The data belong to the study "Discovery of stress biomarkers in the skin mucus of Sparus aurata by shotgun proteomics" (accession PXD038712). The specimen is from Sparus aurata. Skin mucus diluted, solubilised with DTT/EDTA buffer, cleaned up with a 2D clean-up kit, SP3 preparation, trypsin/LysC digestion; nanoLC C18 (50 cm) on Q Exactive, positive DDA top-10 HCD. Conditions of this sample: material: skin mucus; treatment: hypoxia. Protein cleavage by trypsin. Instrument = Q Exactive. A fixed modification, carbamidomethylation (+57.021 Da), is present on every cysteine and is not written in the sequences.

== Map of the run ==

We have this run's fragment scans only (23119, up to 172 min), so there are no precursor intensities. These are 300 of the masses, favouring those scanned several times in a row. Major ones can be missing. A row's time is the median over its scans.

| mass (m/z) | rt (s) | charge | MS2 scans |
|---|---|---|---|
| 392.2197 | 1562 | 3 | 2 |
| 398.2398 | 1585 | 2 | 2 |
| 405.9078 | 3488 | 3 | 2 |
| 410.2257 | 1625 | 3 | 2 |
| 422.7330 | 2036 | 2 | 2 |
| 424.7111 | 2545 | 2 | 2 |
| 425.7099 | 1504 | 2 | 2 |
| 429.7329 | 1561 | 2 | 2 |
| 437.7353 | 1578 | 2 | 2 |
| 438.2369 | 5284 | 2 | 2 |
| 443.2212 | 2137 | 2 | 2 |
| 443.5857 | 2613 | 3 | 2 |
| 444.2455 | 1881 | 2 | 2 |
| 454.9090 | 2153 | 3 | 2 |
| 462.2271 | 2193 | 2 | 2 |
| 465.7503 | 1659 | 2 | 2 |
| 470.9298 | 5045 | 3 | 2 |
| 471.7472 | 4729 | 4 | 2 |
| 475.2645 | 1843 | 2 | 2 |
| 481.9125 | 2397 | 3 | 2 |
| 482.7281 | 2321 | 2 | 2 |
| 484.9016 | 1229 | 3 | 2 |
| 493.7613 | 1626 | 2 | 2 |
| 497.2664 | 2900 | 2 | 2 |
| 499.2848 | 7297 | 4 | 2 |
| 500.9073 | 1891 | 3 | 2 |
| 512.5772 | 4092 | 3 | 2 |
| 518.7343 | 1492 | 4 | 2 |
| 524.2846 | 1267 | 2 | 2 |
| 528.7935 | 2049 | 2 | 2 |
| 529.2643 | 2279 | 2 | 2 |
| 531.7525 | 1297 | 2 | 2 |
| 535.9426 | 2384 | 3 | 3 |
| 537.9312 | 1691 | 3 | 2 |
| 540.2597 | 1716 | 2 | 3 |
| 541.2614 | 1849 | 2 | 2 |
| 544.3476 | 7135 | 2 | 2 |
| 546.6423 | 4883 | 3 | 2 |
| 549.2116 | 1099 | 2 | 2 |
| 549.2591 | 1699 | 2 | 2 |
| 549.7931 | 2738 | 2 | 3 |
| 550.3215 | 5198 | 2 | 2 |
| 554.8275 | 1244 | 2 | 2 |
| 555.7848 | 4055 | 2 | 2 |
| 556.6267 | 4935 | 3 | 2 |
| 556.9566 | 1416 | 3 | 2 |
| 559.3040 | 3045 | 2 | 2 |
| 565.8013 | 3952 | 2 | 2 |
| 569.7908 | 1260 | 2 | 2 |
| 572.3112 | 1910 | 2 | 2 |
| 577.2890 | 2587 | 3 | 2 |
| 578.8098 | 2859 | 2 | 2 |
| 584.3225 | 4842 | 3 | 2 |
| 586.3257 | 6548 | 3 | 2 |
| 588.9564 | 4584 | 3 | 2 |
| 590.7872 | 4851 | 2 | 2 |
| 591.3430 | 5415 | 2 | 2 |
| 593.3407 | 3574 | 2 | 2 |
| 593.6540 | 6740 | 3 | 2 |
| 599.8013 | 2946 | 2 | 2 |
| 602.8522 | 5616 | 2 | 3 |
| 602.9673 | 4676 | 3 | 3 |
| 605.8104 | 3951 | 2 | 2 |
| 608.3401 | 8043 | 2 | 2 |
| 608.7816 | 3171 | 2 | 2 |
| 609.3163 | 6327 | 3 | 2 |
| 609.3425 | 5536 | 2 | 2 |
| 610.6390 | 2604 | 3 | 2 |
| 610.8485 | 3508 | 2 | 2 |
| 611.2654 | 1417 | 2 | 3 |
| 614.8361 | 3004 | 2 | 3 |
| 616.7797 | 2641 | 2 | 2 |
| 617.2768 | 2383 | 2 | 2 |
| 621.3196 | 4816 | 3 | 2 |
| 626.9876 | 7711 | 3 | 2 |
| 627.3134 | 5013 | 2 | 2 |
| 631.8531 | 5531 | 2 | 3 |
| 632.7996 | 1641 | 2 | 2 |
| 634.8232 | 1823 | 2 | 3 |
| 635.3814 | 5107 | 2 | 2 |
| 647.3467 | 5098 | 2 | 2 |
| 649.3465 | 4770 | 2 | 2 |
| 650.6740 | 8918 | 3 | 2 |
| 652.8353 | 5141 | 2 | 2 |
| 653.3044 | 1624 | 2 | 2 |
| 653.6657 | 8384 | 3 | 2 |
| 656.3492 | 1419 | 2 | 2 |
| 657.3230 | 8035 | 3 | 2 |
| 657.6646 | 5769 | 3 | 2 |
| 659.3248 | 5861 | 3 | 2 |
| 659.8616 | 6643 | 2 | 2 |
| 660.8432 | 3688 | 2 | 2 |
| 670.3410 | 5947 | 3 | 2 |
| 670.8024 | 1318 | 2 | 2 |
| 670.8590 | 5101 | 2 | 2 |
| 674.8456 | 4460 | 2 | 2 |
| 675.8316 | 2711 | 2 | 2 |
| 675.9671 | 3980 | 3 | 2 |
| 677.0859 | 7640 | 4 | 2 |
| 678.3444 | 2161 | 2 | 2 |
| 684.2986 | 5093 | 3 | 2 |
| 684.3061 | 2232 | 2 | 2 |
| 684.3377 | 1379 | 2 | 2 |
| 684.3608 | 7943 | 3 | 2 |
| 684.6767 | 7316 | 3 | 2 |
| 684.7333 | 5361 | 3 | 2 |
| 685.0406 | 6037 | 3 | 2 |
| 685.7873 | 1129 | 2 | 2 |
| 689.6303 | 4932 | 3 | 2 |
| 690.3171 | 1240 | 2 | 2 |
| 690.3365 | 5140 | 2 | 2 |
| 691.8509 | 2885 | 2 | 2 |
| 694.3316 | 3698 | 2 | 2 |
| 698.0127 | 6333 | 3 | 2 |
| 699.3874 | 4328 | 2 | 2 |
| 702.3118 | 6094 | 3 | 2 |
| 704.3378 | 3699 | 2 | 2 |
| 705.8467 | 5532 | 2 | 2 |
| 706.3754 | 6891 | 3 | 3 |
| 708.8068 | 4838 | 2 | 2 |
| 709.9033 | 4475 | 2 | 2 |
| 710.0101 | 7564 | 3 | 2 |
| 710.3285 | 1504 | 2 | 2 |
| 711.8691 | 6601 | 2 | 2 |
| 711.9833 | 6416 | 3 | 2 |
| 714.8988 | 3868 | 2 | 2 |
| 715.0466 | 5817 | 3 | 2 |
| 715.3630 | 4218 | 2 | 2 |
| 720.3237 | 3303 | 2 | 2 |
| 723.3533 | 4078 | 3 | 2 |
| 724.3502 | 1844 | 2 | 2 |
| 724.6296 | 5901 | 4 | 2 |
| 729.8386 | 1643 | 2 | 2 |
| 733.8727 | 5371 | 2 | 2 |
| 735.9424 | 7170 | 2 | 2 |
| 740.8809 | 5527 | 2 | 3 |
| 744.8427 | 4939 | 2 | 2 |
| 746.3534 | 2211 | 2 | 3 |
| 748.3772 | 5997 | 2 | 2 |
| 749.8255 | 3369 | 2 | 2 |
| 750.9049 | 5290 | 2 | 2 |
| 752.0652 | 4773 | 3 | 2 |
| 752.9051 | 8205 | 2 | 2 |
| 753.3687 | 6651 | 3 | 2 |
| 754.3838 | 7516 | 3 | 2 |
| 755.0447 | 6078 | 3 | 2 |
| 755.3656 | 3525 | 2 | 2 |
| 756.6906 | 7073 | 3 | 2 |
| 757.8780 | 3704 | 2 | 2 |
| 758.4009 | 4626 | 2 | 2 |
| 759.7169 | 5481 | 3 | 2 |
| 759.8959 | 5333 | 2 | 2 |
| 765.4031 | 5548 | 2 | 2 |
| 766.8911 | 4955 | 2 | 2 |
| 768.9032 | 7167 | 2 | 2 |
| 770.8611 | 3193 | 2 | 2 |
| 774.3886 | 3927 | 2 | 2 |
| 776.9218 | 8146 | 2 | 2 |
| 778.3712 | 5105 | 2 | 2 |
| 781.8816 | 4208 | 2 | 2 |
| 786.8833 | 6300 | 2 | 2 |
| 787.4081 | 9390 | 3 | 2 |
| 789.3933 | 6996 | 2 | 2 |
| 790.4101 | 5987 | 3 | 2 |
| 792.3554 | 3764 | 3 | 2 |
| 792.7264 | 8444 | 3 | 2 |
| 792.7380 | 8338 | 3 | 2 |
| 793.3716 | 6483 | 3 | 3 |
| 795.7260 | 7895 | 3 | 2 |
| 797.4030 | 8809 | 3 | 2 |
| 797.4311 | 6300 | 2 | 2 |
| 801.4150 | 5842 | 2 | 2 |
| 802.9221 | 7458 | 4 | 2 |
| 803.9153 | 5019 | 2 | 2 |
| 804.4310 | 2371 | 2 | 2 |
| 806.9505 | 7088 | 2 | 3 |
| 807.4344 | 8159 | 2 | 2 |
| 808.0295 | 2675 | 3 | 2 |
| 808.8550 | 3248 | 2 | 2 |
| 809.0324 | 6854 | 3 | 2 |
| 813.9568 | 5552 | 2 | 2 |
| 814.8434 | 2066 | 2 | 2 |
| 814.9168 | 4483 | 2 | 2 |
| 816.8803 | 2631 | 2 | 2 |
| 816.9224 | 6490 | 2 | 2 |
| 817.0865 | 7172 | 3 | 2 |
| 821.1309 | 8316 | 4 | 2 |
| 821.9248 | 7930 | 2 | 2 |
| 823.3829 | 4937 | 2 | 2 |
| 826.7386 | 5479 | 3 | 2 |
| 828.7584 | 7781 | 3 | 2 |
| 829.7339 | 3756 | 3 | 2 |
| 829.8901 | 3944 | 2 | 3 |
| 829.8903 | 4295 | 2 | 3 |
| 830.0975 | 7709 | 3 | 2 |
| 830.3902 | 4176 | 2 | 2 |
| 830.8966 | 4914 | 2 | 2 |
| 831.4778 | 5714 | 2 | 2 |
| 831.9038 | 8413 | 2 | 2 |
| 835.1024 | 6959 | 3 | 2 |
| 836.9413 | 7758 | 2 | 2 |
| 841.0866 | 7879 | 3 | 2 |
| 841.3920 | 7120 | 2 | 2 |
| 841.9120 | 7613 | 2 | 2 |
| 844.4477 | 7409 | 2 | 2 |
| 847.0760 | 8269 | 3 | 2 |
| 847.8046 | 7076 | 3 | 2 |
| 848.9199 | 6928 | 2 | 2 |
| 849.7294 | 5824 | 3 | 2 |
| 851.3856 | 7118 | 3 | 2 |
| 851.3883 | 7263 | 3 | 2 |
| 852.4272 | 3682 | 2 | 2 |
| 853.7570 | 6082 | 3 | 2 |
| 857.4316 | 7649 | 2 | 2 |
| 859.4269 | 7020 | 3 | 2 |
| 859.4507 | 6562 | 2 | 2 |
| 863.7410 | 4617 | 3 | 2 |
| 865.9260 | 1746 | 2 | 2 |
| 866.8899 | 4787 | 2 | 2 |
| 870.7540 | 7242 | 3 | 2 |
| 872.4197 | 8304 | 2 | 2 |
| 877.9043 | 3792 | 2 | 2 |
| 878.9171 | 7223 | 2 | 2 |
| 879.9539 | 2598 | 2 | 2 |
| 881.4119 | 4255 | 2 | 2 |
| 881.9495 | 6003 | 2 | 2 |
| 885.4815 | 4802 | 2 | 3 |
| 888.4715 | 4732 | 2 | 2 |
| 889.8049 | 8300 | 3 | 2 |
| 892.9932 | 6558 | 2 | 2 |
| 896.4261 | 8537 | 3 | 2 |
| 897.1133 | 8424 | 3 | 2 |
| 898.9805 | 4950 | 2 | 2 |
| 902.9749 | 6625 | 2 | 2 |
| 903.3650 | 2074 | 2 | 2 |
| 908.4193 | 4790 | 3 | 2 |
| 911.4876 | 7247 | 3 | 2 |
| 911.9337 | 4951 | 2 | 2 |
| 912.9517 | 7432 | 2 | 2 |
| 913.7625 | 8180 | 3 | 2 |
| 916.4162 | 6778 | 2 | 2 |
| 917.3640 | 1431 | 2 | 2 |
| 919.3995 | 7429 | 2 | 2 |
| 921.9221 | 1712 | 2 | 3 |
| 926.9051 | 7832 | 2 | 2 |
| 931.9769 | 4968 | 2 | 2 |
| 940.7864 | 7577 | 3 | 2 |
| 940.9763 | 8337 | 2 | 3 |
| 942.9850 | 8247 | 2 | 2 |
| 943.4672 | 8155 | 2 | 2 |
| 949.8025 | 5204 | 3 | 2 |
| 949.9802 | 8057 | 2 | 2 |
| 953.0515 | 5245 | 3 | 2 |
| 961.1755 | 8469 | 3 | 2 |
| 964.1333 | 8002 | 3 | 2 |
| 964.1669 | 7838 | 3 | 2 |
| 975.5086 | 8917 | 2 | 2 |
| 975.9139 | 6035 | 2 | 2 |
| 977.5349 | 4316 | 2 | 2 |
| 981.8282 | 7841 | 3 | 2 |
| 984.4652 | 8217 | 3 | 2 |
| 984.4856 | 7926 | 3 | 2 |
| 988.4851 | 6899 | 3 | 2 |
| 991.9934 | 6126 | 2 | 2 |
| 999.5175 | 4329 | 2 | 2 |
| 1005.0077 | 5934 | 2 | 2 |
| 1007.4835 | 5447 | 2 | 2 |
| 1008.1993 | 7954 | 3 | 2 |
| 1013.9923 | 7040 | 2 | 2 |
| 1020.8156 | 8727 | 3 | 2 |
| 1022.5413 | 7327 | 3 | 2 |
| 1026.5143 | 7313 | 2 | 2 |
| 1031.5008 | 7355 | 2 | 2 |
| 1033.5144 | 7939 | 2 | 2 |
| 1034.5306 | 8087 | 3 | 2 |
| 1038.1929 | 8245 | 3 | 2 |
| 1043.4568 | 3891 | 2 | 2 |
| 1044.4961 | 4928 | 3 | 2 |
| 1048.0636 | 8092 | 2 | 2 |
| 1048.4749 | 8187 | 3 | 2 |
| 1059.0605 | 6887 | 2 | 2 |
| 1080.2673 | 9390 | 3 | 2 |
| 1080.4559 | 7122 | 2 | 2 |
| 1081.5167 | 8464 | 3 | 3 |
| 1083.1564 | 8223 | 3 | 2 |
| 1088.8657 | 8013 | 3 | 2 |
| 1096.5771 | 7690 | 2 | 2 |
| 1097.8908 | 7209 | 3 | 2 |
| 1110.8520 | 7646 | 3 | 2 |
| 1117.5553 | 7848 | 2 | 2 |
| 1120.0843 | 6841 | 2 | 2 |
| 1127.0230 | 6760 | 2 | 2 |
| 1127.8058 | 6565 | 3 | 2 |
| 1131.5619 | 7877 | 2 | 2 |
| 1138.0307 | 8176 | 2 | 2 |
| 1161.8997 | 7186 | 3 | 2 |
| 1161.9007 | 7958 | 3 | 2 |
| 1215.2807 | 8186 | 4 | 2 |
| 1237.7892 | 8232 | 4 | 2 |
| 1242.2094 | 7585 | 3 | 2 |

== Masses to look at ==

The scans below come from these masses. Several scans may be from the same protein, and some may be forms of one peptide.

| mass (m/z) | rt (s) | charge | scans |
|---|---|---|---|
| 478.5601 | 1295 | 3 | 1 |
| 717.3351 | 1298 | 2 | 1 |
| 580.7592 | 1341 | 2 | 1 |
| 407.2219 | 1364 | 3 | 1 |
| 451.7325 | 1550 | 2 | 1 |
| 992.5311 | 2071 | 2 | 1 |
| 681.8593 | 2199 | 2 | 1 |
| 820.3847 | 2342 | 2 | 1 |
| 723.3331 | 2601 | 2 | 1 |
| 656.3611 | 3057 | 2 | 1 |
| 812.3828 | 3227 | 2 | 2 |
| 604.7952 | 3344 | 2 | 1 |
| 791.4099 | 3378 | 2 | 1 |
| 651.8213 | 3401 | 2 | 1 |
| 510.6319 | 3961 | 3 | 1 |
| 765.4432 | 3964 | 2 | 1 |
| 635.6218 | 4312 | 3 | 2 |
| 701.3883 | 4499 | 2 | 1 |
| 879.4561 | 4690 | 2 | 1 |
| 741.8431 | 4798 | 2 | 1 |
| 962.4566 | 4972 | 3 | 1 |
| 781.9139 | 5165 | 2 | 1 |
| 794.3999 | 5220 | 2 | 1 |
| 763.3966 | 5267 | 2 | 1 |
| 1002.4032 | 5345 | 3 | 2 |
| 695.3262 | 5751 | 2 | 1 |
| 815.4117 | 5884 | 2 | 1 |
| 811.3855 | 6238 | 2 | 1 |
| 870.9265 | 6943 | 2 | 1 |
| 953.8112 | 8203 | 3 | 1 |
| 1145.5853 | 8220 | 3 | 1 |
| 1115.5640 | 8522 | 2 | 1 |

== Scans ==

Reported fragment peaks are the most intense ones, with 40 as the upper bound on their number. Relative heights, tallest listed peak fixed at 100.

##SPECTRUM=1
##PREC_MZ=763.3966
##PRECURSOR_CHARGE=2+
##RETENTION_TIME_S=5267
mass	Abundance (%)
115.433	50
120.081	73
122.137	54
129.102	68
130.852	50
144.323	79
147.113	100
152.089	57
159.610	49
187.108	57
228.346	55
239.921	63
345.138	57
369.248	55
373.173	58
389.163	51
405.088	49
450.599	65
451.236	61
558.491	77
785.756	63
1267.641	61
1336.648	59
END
Peptide candidates: unassigned

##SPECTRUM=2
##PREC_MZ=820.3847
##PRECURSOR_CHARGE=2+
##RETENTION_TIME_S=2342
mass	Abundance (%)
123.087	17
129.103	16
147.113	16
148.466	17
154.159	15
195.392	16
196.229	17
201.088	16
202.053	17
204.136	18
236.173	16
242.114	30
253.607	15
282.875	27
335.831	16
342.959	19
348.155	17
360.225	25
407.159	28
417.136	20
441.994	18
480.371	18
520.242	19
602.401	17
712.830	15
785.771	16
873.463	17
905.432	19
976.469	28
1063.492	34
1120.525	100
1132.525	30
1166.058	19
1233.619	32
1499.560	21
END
Peptide candidates:
  STAM[+15.9949]LGSAEDNTALSR: strong, 90%
Protein: Sorting nexin-1 (SNX1, A0A671VPE9)
Peak assignments:
242.11 → b3-H2O
407.16 → b4
520.24 → b5
905.43 → y8
976.47 → y9
1063.49 → y10
1120.53 → y11
1233.62 → y12

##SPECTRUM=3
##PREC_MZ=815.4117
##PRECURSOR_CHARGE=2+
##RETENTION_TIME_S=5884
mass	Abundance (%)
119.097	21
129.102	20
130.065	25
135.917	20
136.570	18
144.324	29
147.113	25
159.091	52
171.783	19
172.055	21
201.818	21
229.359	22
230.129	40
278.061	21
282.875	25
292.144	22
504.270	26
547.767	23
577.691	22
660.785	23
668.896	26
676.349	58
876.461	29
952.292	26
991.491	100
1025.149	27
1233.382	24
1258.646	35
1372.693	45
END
Peptide candidates:
  WAGGPGLDSITADEIK: strong, 90%
Protein: Profilin (LOC115578193, A0A671WUP5)
Peak assignments:
129.10 → y1-H2O
147.11 → y1
159.09 → imm(W)
230.13 → a2
504.27 → y4
676.35 → y6
876.46 → y8
991.49 → y9
1258.65 → y12
1372.69 → y14

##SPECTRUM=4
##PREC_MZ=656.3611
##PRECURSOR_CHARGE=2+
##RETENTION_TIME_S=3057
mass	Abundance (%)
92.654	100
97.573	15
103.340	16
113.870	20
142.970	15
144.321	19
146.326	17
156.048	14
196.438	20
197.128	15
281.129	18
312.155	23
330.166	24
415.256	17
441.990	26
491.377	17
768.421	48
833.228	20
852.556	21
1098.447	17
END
Peptide candidates:
  ITDITPAPEGGLK: weak, 60%
Protein: Adipose secreted signaling protein (ADISSP, A0A671TUW4), if the peptide is right
Peak assignments:
197.13 → b2-H2O
312.16 → b3-H2O
330.17 → b3
768.42 → y8

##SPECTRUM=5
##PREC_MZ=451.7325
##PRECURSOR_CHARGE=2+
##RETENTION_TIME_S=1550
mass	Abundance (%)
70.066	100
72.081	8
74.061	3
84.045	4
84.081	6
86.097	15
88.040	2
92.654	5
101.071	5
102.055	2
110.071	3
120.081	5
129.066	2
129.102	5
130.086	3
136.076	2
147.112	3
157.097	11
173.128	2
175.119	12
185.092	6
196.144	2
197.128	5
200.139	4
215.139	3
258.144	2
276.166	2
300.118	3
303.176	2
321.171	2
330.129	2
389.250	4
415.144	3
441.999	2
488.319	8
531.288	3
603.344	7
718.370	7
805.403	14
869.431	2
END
Peptide candidates:
  PSDDVLTR: very strong, 99%
Protein: a variant or close relative of Adenylyl cyclase-associated protein (CAP1, A0A671U7N5)
Peak assignments:
70.07 → imm(P)
72.08 → imm(V)
74.06 → imm(T)
86.10 → imm(L/I)
88.04 → imm(D)
157.10 → a2
175.12 → y1
185.09 → b2
197.13 → internal LT-H2O
215.14 → internal LT
276.17 → y2
300.12 → b3
330.13 → internal DDV
389.25 → y3
415.14 → b4
488.32 → y4
603.34 → y5
718.37 → y6
805.40 → y7

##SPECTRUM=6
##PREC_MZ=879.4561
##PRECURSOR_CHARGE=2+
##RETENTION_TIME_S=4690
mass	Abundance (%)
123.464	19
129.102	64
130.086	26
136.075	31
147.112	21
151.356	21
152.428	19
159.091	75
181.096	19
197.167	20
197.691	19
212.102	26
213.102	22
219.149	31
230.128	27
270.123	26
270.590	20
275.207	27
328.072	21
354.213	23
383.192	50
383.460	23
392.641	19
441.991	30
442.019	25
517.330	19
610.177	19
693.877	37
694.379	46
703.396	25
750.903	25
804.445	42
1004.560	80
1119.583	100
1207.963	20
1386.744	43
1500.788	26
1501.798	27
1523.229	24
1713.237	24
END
Against scan 3, the neutral mass is about 128.09 Da heavier. The peaks in common include scan 3's y1. Moved by the same mass: that scan's y6 to 804.45 (y7 here), y8 to 1004.56 (y9 here), y9 to 1119.58 (y10 here), y12 to 1386.74 (y13 here), y14 to 1500.79 (y15 here).
Peptide candidates:
  WAGGPGLDSITADEIKK: very strong, 99%
Protein: Profilin (LOC115578193, A0A671WUP5)
Peak assignments:
129.10 → y1-H2O
130.09 → y1-NH3
147.11 → y1
159.09 → imm(W)
212.10 → internal GGP
230.13 → a2
275.21 → y2
383.19 → internal PGLD
517.33 → y4
693.88 → y13^2
694.38 → y13^2 M+1
703.40 → y6
750.90 → y15^2
804.45 → y7
1004.56 → y9
1119.58 → y10
1386.74 → y13
1500.79 → y15
1501.80 → y15 M+1

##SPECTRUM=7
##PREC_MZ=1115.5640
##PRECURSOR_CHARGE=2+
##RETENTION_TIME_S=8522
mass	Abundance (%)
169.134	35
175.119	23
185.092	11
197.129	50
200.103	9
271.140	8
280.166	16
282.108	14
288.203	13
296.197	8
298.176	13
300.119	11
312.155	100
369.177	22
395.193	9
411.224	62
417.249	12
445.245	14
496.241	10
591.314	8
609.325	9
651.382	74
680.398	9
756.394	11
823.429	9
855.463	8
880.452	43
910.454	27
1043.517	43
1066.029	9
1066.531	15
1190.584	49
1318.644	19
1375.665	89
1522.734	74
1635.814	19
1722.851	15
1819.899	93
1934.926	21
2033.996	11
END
Peptide candidates:
  VPVDPSLFGQFYGGDSYIIR: very strong, 99%
Protein: Gelsolin (GSN, A0A671U3D8)
Peak assignments:
169.13 → a2
175.12 → y1
185.09 → internal PS
197.13 → b2
280.17 → internal PSL-H2O
282.11 → internal DPS-H2O
288.20 → y2
296.20 → b3
298.18 → internal PSL
300.12 → internal DPS
312.16 → internal PVD
411.22 → b4
445.25 → internal PSLF
496.24 → internal PVDPS
609.33 → internal PVDPSL
651.38 → y5
823.43 → y7
855.46 → b8
880.45 → y8
910.45 → y16^2
1043.52 → y9
1066.03 → y19^2
1066.53 → y19^2 M+1
1190.58 → y10
1318.64 → y11
1375.67 → y12
1522.73 → y13
1635.81 → y14
1722.85 → y15
1819.90 → y16
1934.93 → y17
2034.00 → y18

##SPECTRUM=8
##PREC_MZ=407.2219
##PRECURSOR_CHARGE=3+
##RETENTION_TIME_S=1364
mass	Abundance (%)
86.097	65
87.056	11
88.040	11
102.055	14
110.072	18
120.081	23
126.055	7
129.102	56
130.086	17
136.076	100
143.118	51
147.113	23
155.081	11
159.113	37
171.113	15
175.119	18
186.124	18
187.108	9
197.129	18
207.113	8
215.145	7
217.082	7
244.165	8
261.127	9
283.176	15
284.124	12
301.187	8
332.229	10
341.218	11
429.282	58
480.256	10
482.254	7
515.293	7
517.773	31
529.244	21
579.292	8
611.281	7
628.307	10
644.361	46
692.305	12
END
Peptide candidates:
  IM[+15.9949]GPNYVPGKK: very strong, 99%
Protein: Elongation factor 2 (EEF2, A0A671UK57)
Peak assignments:
86.10 → imm(L/I)
87.06 → imm(N)
129.10 → y1-H2O
130.09 → y1-NH3
136.08 → imm(Y)
147.11 → y1
197.13 → b2-CH4SO
215.15 → y4^2
261.13 → b2
283.18 → internal PGK
332.23 → y3
429.28 → y4
529.24 → b5
628.31 → b6-CH4SO
692.31 → b6

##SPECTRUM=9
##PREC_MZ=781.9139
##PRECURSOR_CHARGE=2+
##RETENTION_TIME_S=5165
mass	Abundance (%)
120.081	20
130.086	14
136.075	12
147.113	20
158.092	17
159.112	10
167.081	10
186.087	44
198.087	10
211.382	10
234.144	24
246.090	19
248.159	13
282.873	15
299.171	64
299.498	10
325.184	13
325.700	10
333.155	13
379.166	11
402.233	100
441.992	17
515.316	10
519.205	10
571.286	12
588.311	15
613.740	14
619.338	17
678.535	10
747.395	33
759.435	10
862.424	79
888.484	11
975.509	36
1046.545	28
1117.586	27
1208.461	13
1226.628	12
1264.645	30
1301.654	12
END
Peptide candidates:
  NALFAAIN[+0.9840]QGSNITK: very strong, 98%
Protein: Adenylyl cyclase-associated protein (CAP1, A0A671U7N5)
Peak assignments:
120.08 → imm(F)
130.09 → y1-NH3
147.11 → y1
158.09 → a2
186.09 → b2
248.16 → y2
299.17 → b3
571.29 → b6-NH3
588.31 → b6
619.34 → y6
747.40 → y7
862.42 → y8
975.51 → y9
1046.55 → y10
1117.59 → y11
1264.65 → y12

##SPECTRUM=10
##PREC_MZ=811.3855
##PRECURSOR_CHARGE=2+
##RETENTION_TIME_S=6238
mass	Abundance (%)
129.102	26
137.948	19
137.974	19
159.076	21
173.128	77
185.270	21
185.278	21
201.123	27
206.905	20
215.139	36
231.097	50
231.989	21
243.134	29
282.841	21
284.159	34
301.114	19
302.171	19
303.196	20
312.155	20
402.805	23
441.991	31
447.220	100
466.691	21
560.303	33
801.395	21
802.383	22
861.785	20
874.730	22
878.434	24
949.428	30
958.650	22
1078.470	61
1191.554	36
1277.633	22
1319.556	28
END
Peptide candidates:
  SITELEEEMLN[+0.9840]GQK: strong, 90%
  SITELEEEMLNGQ[+0.9840]K: very weak, 5%
The site of the modification is ambiguous.
Protein: Glycerol-3-phosphate dehydrogenase [NAD(+)] (LOC115577296, A0A671WUQ5)
Peak assignments for the first candidate:
129.10 → y1-H2O
173.13 → a2
201.12 → b2
215.14 → internal IT
231.10 → internal TE
243.13 → internal EL
284.16 → b3-H2O
301.11 → internal N[+0.9840]GQ
302.17 → b3
447.22 → y4
560.30 → y5
802.38 → b7
949.43 → y8
1078.47 → y9
1191.55 → y10

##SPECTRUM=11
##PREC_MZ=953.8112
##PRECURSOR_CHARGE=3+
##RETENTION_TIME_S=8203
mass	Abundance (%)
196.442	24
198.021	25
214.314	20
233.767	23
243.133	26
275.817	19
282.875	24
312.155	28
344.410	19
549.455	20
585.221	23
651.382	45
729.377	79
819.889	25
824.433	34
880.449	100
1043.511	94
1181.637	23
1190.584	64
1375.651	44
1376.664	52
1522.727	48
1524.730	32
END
Compared with scan 7, this peptide measures about 629.30 Da heavier. Recurring here: scan 7's y5, y8, y9, y10, y12 and y13.
Peptide candidates:
  IEGSDKVPVDPSLFGQFYGGDSYIIR: strong, 90%
Protein: Gelsolin (GSN, A0A671U3D8)
Peak assignments:
243.13 → b2
312.16 → internal PVD
651.38 → y5
729.38 → b7
880.45 → y8
1043.51 → y9
1190.58 → y10
1375.65 → y12
1376.66 → y12 M+1
1522.73 → y13

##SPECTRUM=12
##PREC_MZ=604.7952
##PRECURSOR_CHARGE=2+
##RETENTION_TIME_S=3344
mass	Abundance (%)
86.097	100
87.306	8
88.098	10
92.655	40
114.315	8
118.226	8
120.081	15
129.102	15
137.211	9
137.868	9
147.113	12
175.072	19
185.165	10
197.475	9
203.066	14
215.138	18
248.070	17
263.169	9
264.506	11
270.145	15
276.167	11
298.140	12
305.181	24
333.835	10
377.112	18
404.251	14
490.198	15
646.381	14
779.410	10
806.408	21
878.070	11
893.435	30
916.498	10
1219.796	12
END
Peptide candidates:
  DSLSCEIVSAK: very strong, 99%
Protein: Adenylyl cyclase-associated protein (CAP1, A0A671U7N5)
Peak assignments:
86.10 → imm(L/I)
129.10 → y1-H2O
147.11 → y1
175.07 → a2
203.07 → b2
248.07 → internal SC
298.14 → b3-H2O
305.18 → y3
377.11 → internal SCE
404.25 → y4
490.20 → internal LSCE
646.38 → y6
806.41 → y7
893.44 → y8

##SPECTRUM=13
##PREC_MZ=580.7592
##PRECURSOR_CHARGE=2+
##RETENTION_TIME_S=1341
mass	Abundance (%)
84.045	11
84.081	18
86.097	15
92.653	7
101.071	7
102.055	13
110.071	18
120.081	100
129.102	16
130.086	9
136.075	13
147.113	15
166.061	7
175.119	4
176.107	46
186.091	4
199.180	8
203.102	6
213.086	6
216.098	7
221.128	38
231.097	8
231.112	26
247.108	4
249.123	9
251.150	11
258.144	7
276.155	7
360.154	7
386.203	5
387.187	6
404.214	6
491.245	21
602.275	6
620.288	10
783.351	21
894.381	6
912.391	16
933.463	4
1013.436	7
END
Peptide candidates:
  FTEYESQEK: very strong, 99%
Protein: TAR DNA-binding protein 43 (TARDBP, A0A671WC67)
Peak assignments:
84.05 → imm(E-H2O)
84.08 → imm(K-NH3)
101.07 → imm(Q)
102.06 → imm(E)
120.08 → imm(F)
129.10 → y1-H2O
130.09 → y1-NH3
136.08 → imm(Y)
147.11 → y1
203.10 → internal TE-CO
213.09 → internal TE-H2O
216.10 → internal SQ
221.13 → a2
231.10 → internal TE
231.11 → b2-H2O
249.12 → b2
258.14 → y2-H2O
276.16 → y2
360.15 → b3-H2O
386.20 → y3-H2O
387.19 → y3-NH3
404.21 → y3
491.25 → y4
602.28 → y5-H2O
620.29 → y5
783.35 → y6
894.38 → y7-H2O
912.39 → y7
1013.44 → y8

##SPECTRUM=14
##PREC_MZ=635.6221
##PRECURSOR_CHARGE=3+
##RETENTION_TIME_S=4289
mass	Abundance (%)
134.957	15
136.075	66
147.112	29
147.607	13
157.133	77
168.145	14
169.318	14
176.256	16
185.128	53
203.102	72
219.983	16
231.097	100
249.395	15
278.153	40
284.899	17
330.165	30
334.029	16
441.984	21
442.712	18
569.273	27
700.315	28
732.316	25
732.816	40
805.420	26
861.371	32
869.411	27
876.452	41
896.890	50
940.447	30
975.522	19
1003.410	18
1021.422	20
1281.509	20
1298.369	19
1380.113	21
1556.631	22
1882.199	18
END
Peptide candidates:
  LAEQAERYEDMAGYMK: strong, 90%
Protein: 14-3-3 domain-containing protein (ywhaq, A0A671YNB7)
Peak assignments:
136.08 → imm(Y)
147.11 → y1
157.13 → a2
185.13 → b2
278.15 → y2
569.27 → y5
700.32 → y6
732.32 → y12^2
732.82 → b13^2

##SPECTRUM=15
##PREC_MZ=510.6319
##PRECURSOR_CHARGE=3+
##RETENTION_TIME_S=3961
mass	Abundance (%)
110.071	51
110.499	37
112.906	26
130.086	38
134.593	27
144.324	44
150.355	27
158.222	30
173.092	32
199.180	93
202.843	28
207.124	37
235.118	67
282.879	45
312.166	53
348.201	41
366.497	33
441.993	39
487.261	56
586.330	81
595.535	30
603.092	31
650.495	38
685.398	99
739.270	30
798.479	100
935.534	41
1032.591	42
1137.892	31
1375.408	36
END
Peptide candidates:
  LLAEAPHIVVGTPGR: strong, 90%
Protein: RNA helicase (LOC115589498, A0A671XKQ0)
Peak assignments:
110.07 → imm(H)
199.18 → a2
207.12 → internal PH-CO
235.12 → internal PH
312.17 → y3-NH3
348.20 → internal PHI
487.26 → y5
586.33 → y6
685.40 → y7
798.48 → y8
935.53 → y9
1032.59 → y10

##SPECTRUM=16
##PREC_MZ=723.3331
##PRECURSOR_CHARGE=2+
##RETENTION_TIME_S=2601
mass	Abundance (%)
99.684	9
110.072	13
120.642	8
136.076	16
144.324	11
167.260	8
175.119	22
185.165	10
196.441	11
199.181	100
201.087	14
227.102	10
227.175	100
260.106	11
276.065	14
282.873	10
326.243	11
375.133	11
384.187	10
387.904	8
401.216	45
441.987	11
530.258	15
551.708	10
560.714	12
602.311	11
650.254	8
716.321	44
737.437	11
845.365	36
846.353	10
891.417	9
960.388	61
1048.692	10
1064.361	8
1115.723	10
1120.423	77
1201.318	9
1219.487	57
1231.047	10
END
Peptide candidates:
  LLVCDEGEEPER: very strong, 99%
Protein: Gelsolin (GSN, A0A671U3D8)
Peak assignments:
175.12 → y1
199.18 → a2
227.10 → internal EP
227.18 → b2
260.11 → internal VC
276.07 → internal CD
326.24 → b3
375.13 → internal VCD
384.19 → y3-NH3
401.22 → y3
530.26 → y4
551.71 → y9-H2O^2
560.71 → y9^2
716.32 → y6
845.37 → y7
960.39 → y8
1120.42 → y9
1219.49 → y10

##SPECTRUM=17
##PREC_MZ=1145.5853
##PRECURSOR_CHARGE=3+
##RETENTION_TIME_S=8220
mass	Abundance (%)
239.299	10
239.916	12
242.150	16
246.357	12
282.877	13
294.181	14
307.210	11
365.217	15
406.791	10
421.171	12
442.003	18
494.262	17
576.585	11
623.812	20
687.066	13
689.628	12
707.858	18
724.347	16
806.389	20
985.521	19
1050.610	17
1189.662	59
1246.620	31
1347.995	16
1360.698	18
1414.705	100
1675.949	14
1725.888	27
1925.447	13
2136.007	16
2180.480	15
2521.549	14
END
Peptide candidates:
  QLLETAIDTPPVAETEPTLPAPETLGAQFNNR picked at isotope +1: weak, 60%
Protein: Vir like m6A methyltransferase associated (VIRMA, A0A671UJ09), if the peptide is right
Peak assignments:
242.15 → b2
294.18 → internal PPV
365.22 → internal PPVA
494.26 → internal PPVAE
623.81 → y11^2
707.86 → y13^2
806.39 → y7
985.52 → b9
1246.62 → y11
1414.71 → y13
1725.89 → y16

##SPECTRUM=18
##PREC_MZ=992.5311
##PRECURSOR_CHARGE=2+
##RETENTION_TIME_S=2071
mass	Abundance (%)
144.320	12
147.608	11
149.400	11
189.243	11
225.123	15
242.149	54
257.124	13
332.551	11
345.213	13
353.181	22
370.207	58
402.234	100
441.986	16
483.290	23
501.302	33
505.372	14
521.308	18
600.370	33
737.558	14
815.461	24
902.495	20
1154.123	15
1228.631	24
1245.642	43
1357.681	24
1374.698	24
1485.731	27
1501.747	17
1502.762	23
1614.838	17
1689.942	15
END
Peptide candidates:
  IQQLQQSQQSSQVVGPTK: very strong, 99%
Protein: Prefoldin subunit 5 (PFDN5, A0A671W2N2)
Peak assignments:
225.12 → b2-NH3
242.15 → b2
257.12 → internal QQ
345.21 → y3
353.18 → b3-NH3
370.21 → b3
402.23 → y4
483.29 → b4
501.30 → y5
600.37 → y6
815.46 → y8
902.50 → y9
1245.64 → y12
1501.75 → y14
1502.76 → y14 M+1
1614.84 → y15

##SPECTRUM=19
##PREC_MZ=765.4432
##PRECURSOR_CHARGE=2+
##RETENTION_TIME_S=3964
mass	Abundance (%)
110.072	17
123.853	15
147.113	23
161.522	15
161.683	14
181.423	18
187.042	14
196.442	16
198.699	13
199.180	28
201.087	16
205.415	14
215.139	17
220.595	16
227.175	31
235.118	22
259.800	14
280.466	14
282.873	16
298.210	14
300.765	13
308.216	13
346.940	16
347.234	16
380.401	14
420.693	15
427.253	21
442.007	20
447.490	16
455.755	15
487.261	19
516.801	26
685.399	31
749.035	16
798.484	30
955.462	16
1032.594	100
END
The same neutral mass as scan 15, in a different charge state and at about the same time. Shared peaks include scan 15's y5, y7, y8 and y10.
Peptide candidates:
  LLAEAPHIVVGTPGR: very strong, 99%
Protein: RNA helicase (LOC115589498, A0A671XKQ0)
Peak assignments:
110.07 → imm(H)
199.18 → a2
201.09 → internal AE
227.18 → b2
235.12 → internal PH
298.21 → b3
427.25 → b4
487.26 → y5
516.80 → y10^2
685.40 → y7
798.48 → y8
1032.59 → y10

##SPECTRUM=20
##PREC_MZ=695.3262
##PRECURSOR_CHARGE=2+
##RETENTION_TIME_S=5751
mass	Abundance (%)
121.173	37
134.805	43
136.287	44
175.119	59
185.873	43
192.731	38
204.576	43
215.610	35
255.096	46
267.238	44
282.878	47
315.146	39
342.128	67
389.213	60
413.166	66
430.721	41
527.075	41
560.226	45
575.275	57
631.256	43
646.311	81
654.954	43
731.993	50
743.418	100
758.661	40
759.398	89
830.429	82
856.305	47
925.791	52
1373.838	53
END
Peptide candidates:
  [+42.0106]-TESAEAIAADVDR: very strong, 99%
Protein: DELTA-sagatoxin-Srs1a-like (apnl, A0A671XUX8)
Peak assignments:
175.12 → y1
255.10 → b2-H2O
315.15 → y6-NH3^2
342.13 → b3-H2O
389.21 → y3
413.17 → b4-H2O
560.23 → b5
575.28 → y5
631.26 → b6
646.31 → y6
759.40 → y7
830.43 → y8

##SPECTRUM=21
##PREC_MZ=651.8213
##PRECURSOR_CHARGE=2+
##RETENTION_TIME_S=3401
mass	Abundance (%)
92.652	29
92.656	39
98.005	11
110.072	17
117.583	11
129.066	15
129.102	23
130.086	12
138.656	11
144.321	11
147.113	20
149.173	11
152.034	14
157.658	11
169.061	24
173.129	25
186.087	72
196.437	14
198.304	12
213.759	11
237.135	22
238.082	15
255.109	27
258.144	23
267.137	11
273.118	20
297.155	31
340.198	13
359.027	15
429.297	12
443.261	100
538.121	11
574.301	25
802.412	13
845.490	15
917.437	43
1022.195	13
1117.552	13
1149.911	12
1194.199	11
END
Peptide candidates:
  GQSIDDIMPAQK: very strong, 99%
Protein: creatine kinase (CKB, A0A671XBG1)
Peak assignments:
129.10 → y1-H2O
130.09 → y1-NH3
147.11 → y1
169.06 → b2-NH3
186.09 → b2
255.11 → b3-H2O
258.14 → y2-NH3
273.12 → b3
297.16 → internal PAQ
443.26 → y4
574.30 → y5
802.41 → y7
917.44 → y8
1117.55 → y10

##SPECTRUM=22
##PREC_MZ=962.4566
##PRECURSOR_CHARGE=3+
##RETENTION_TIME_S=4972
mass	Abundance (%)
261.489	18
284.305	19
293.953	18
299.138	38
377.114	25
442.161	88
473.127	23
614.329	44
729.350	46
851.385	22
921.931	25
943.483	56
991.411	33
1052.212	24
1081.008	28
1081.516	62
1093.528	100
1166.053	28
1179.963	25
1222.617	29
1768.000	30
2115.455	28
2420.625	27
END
Peptide candidates:
  YYDLGLPYRDQTDDQVTIDSAHATK: strong, 90%
Protein: Isocitrate dehydrogenase [NADP] (IDH2, A0A671XGY4)
Peak assignments:
299.14 → a2
442.16 → b3
614.33 → y6
729.35 → y7
943.48 → y9
1081.01 → y19^2
1081.52 → y19^2 M+1
1166.05 → y21^2
1222.62 → y22^2

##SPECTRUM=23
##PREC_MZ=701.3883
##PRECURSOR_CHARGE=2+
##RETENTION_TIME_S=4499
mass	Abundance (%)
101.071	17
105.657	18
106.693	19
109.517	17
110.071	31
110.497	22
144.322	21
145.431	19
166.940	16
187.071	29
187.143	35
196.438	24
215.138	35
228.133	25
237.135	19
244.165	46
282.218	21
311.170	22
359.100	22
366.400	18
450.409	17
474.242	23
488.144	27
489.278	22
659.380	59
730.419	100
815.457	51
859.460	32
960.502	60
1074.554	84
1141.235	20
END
Peptide candidates:
  LTINTEAGINSLR: very strong, 99%
Protein: Complement C3-like (LOC115582874, A0A671YQN5)
Peak assignments:
187.14 → a2
215.14 → b2
228.13 → internal IN
489.28 → y4
659.38 → y6
730.42 → y7
859.46 → y8
960.50 → y9
1074.55 → y10

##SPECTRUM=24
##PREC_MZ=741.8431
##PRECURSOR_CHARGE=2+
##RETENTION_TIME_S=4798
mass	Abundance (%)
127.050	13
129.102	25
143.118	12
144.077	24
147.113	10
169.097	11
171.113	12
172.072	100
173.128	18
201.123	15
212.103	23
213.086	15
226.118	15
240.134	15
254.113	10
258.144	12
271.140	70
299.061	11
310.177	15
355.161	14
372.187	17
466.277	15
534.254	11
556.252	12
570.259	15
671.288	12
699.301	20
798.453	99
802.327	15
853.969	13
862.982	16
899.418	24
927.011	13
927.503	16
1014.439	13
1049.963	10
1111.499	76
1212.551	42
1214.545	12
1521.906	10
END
Peptide candidates:
  NGVTPDSIEEMYK: moderate, 65%
  NGVTPDTVEEMYK: very weak, 35%
The evidence is split between these peptides.
Protein: Large ribosomal subunit protein uL18 (RPL5, A0A671V307), if the peptide is right
Peak assignments for the first candidate:
129.10 → y1-H2O
144.08 → a2
147.11 → y1
172.07 → b2
173.13 → internal VT-CO
201.12 → internal VT
213.09 → internal PD
240.13 → internal GVT-H2O
254.11 → b3-NH3
258.14 → internal GVT
271.14 → b3
310.18 → y2
355.16 → b4-NH3
372.19 → b4
556.25 → y9^2
570.26 → y4
671.29 → internal PDSIEE
699.30 → y5
899.42 → y7
1014.44 → y8
1111.50 → y9
1212.55 → y10

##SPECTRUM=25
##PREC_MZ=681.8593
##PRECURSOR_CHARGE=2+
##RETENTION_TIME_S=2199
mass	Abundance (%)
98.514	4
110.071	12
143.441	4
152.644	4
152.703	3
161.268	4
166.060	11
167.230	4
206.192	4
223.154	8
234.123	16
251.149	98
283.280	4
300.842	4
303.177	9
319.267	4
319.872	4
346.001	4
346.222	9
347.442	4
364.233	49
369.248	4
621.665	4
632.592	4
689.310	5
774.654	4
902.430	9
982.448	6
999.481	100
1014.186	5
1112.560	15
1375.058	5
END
Peptide candidates:
  IHLQFTEFAEK: weak, 60%
Protein: Cytochrome P450 2J6-like (LOC115591998, A0A671VZ68), if the peptide is right
Peak assignments:
110.07 → imm(H)
223.15 → a2
251.15 → b2
346.22 → b3-H2O
364.23 → b3
982.45 → y8-NH3
999.48 → y8
1112.56 → y9

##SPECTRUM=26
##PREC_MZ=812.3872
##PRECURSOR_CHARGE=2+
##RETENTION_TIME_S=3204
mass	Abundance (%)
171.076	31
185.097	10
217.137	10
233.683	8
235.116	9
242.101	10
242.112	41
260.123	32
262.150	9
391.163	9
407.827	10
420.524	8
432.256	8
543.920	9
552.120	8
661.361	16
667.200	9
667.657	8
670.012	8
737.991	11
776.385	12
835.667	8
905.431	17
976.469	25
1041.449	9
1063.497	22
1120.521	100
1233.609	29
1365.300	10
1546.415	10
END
Compared with scan 2, the neutral mass is about 15.99 Da lighter. The peaks in common include scan 2's y8, y9, y10, y11 and y12. Moved by the same mass: that scan's b4 to 391.16.
Peptide candidates:
  STAMLGSAEDNTALSR: very strong, 99%
Protein: Sorting nexin-1 (SNX1, A0A671VPE9)
Peak assignments:
171.08 → b2-H2O
242.11 → b3-H2O
260.12 → b3
262.15 → y2
391.16 → b4
661.36 → y6
776.39 → y7
905.43 → y8
976.47 → y9
1063.50 → y10
1120.52 → y11
1233.61 → y12

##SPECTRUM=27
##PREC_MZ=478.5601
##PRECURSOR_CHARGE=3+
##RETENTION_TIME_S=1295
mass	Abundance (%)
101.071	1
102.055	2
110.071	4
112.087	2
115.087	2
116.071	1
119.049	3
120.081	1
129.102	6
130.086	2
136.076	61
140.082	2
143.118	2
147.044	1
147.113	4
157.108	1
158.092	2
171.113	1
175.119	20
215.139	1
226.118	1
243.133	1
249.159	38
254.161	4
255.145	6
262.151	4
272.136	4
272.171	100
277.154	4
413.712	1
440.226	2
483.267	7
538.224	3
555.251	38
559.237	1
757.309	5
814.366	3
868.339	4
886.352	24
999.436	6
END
Peptide candidates:
  YIESDPADRDPR: strong, 90%
Protein: Gelsolin (GSN, A0A671U3D8)
Peak assignments:
102.06 → imm(E)
112.09 → imm(R-NH3)
136.08 → imm(Y)
157.11 → y1-H2O
158.09 → y1-NH3
175.12 → y1
215.14 → internal IE-CO
243.13 → internal IE
249.16 → a2
254.16 → y2-H2O
255.15 → y2-NH3
272.14 → internal DR
272.17 → y2
277.15 → b2
413.71 → y7^2
440.23 → internal PADR
555.25 → internal PADRD

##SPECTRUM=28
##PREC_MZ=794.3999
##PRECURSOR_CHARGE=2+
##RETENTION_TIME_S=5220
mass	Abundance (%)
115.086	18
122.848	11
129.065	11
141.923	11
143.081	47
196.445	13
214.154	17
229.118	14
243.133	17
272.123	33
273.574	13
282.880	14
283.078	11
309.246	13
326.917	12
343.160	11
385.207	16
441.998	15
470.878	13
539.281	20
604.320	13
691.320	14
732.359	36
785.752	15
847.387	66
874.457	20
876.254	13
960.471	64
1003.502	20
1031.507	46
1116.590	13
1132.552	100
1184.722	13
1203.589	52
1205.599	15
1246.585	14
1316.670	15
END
Peptide candidates:
  AAELATALDESLNNR: very strong, 99%
Protein: N-alpha-acetyltransferase 15, NatA auxiliary subunit (NAA15, A0A671YUL9)
Peak assignments:
115.09 → a2
143.08 → b2
229.12 → internal LD
243.13 → internal EL
272.12 → b3
385.21 → b4
539.28 → b6-H2O
732.36 → y6
847.39 → y7
960.47 → y8
1031.51 → y9
1132.55 → y10
1203.59 → y11
1316.67 → y12

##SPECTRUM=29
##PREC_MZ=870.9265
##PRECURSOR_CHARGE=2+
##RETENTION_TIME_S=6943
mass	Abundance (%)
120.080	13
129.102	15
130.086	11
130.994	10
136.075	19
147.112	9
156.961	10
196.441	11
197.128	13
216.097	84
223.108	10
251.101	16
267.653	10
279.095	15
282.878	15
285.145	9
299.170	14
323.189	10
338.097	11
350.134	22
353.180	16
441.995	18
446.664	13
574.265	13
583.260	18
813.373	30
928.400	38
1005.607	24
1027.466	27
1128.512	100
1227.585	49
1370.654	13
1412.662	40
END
Peptide candidates:
  TNIGQVTVDMVYGGMR: very strong, 99%
Protein: Citrate synthase (CS, A0A0B4KJH3)
Peak assignments:
136.08 → imm(Y)
216.10 → b2
299.17 → internal IGQ
583.26 → y5
813.37 → y7
928.40 → y8
1027.47 → y9
1128.51 → y10
1227.59 → y11
1412.66 → y13

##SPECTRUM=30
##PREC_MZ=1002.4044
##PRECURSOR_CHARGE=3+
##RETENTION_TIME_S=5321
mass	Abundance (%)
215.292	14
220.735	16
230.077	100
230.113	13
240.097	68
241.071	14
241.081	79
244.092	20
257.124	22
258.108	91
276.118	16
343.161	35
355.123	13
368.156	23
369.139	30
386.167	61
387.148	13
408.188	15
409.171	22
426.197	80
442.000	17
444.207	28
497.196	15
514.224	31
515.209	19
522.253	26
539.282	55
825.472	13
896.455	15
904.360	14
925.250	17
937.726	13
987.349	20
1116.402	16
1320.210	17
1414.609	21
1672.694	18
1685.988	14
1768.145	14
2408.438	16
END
Peptide candidates:
  DNLTLWTSDHACEEGEGGEGGEEQQEQ: strong, 90%
Protein: 14-3-3 domain-containing protein (ywhaq, A0A671YNB7)
Peak assignments:
230.08 → b2
244.09 → internal GEG
257.12 → internal QQ
258.11 → y2-H2O
276.12 → y2
343.16 → b3
386.17 → y3-H2O
387.15 → y3-NH3
426.20 → b4-H2O
444.21 → b4
514.22 → y4-H2O
515.21 → y4-NH3
539.28 → b5-H2O
904.36 → y8
1414.61 → b12
1672.69 → b14

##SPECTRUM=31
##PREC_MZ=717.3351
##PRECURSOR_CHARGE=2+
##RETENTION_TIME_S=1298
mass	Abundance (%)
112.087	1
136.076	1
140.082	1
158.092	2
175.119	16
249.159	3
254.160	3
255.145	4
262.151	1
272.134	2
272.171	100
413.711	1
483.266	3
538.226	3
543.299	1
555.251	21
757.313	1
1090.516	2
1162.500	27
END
The same neutral mass as scan 27, in a different charge state and at about the same time. The peaks in common include scan 27's y1, y2 and y7^2.
Peptide candidates:
  YIESDPADRDPR: strong, 90%
Protein: Gelsolin (GSN, A0A671U3D8)
Peak assignments:
112.09 → imm(R-NH3)
136.08 → imm(Y)
158.09 → y1-NH3
175.12 → y1
249.16 → a2
254.16 → y2-H2O
255.15 → y2-NH3
272.13 → internal DR
272.17 → y2
413.71 → y7^2
543.30 → y4
555.25 → internal PADRD
1162.50 → b10

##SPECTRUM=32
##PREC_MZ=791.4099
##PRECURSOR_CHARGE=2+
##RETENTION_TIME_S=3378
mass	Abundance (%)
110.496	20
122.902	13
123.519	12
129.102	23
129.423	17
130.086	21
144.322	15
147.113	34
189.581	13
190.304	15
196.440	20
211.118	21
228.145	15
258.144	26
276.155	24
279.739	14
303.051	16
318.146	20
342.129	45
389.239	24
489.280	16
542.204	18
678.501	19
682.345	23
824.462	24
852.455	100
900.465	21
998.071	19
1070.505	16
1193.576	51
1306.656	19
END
Peptide candidates:
  ARPLEDGLPEDIEK: strong, 90%
Protein: Elongation factor 2 (EEF2, A0A671UK57)
Peak assignments:
129.10 → y1-H2O
130.09 → y1-NH3
147.11 → y1
211.12 → b2-NH3
228.15 → b2
258.14 → y2-H2O
276.16 → y2
342.13 → internal PED
389.24 → y3
682.35 → b6
824.46 → a8
852.46 → b8
900.47 → y8
1193.58 → b11
1306.66 → b12

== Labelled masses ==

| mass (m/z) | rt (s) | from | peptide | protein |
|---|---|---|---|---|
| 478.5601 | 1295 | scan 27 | YIESDPADRDPR | GSN |
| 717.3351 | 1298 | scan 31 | YIESDPADRDPR | GSN |
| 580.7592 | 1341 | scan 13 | FTEYESQEK | TARDBP |
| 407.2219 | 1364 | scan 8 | IM[+15.9949]GPNYVPGKK | EEF2 |
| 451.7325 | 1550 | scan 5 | PSDDVLTR | a variant or close relative of CAP1 |
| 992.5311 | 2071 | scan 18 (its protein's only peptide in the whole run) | IQQLQQSQQSSQVVGPTK | PFDN5 (rests on one peptide) |
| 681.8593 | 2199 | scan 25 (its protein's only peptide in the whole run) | IHLQFTEFAEK (uncertain) | Cytochrome P450 2J6-like (A0A671VZ68), if the peptide is right (rests on one peptide) |
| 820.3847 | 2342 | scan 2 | STAM[+15.9949]LGSAEDNTALSR | SNX1 |
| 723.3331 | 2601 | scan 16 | LLVCDEGEEPER | GSN |
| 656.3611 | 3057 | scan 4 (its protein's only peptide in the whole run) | ITDITPAPEGGLK (uncertain) | ADISSP, if the peptide is right (rests on one peptide) |
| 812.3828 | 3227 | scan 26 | STAMLGSAEDNTALSR | SNX1 |
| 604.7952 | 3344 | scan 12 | DSLSCEIVSAK | CAP1 |
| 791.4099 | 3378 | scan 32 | ARPLEDGLPEDIEK | EEF2 |
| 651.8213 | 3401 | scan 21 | GQSIDDIMPAQK | CKB |
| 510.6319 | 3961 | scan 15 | LLAEAPHIVVGTPGR | RNA helicase (A0A671XKQ0) |
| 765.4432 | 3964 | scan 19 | LLAEAPHIVVGTPGR | RNA helicase (A0A671XKQ0) |
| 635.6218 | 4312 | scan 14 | LAEQAERYEDMAGYMK | ywhaq |
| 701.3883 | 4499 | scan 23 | LTINTEAGINSLR | Complement C3-like (A0A671YQN5) |
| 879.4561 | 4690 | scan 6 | WAGGPGLDSITADEIKK | Profilin (A0A671WUP5) |
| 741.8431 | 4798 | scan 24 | NGVTPDSIEEMYK (uncertain) | RPL5, if the peptide is right |
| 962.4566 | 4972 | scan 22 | YYDLGLPYRDQTDDQVTIDSAHATK | IDH2 |
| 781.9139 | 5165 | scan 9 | NALFAAIN[+0.9840]QGSNITK | CAP1 |
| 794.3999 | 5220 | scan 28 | AAELATALDESLNNR | NAA15 |
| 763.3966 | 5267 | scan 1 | unassigned | - |
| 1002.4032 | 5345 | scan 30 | DNLTLWTSDHACEEGEGGEGGEEQQEQ | ywhaq |
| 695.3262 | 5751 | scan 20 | [+42.0106]-TESAEAIAADVDR | apnl |
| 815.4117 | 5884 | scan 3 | WAGGPGLDSITADEIK | Profilin (A0A671WUP5) |
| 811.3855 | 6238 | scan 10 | SITELEEEMLN[+0.9840]GQK (site uncertain) | Glycerol-3-phosphate dehydrogenase [NAD(+)] (A0A671WUQ5) |
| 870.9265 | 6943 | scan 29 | TNIGQVTVDMVYGGMR | Citrate synthase (A0A0B4KJH3) |
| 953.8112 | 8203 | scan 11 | IEGSDKVPVDPSLFGQFYGGDSYIIR | GSN |
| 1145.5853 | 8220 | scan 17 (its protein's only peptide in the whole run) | QLLETAIDTPPVAETEPTLPAPETLGAQFNNR picked at isotope +1 (uncertain) | VIRMA, if the peptide is right (rests on one peptide) |
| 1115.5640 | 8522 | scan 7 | VPVDPSLFGQFYGGDSYIIR | GSN |

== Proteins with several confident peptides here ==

- Scans 3 and 6: 2 peptides of Profilin (LOC115578193, A0A671WUP5). These scans cover residues 32-48 of its 181 residues.
- Scans 5, 9 and 12: 3 peptides of Adenylyl cyclase-associated protein (CAP1, A0A671U7N5) or of its close relatives.
- Scans 7, 11, 16, 27 and 31: 4 peptides of Gelsolin (GSN, A0A671U3D8). These scans cover residues 259-270, 457-482 and 734-745 of its 784 residues.
- Scans 8 and 32: 2 peptides of Elongation factor 2 (EEF2, A0A671UK57). These scans cover residues 431-441 and 608-621 of its 860 residues.
- Scans 14 and 30: 2 peptides of 14-3-3 domain-containing protein (ywhaq, A0A671YNB7). These scans cover residues 13-28 and 241-267 of its 267 residues.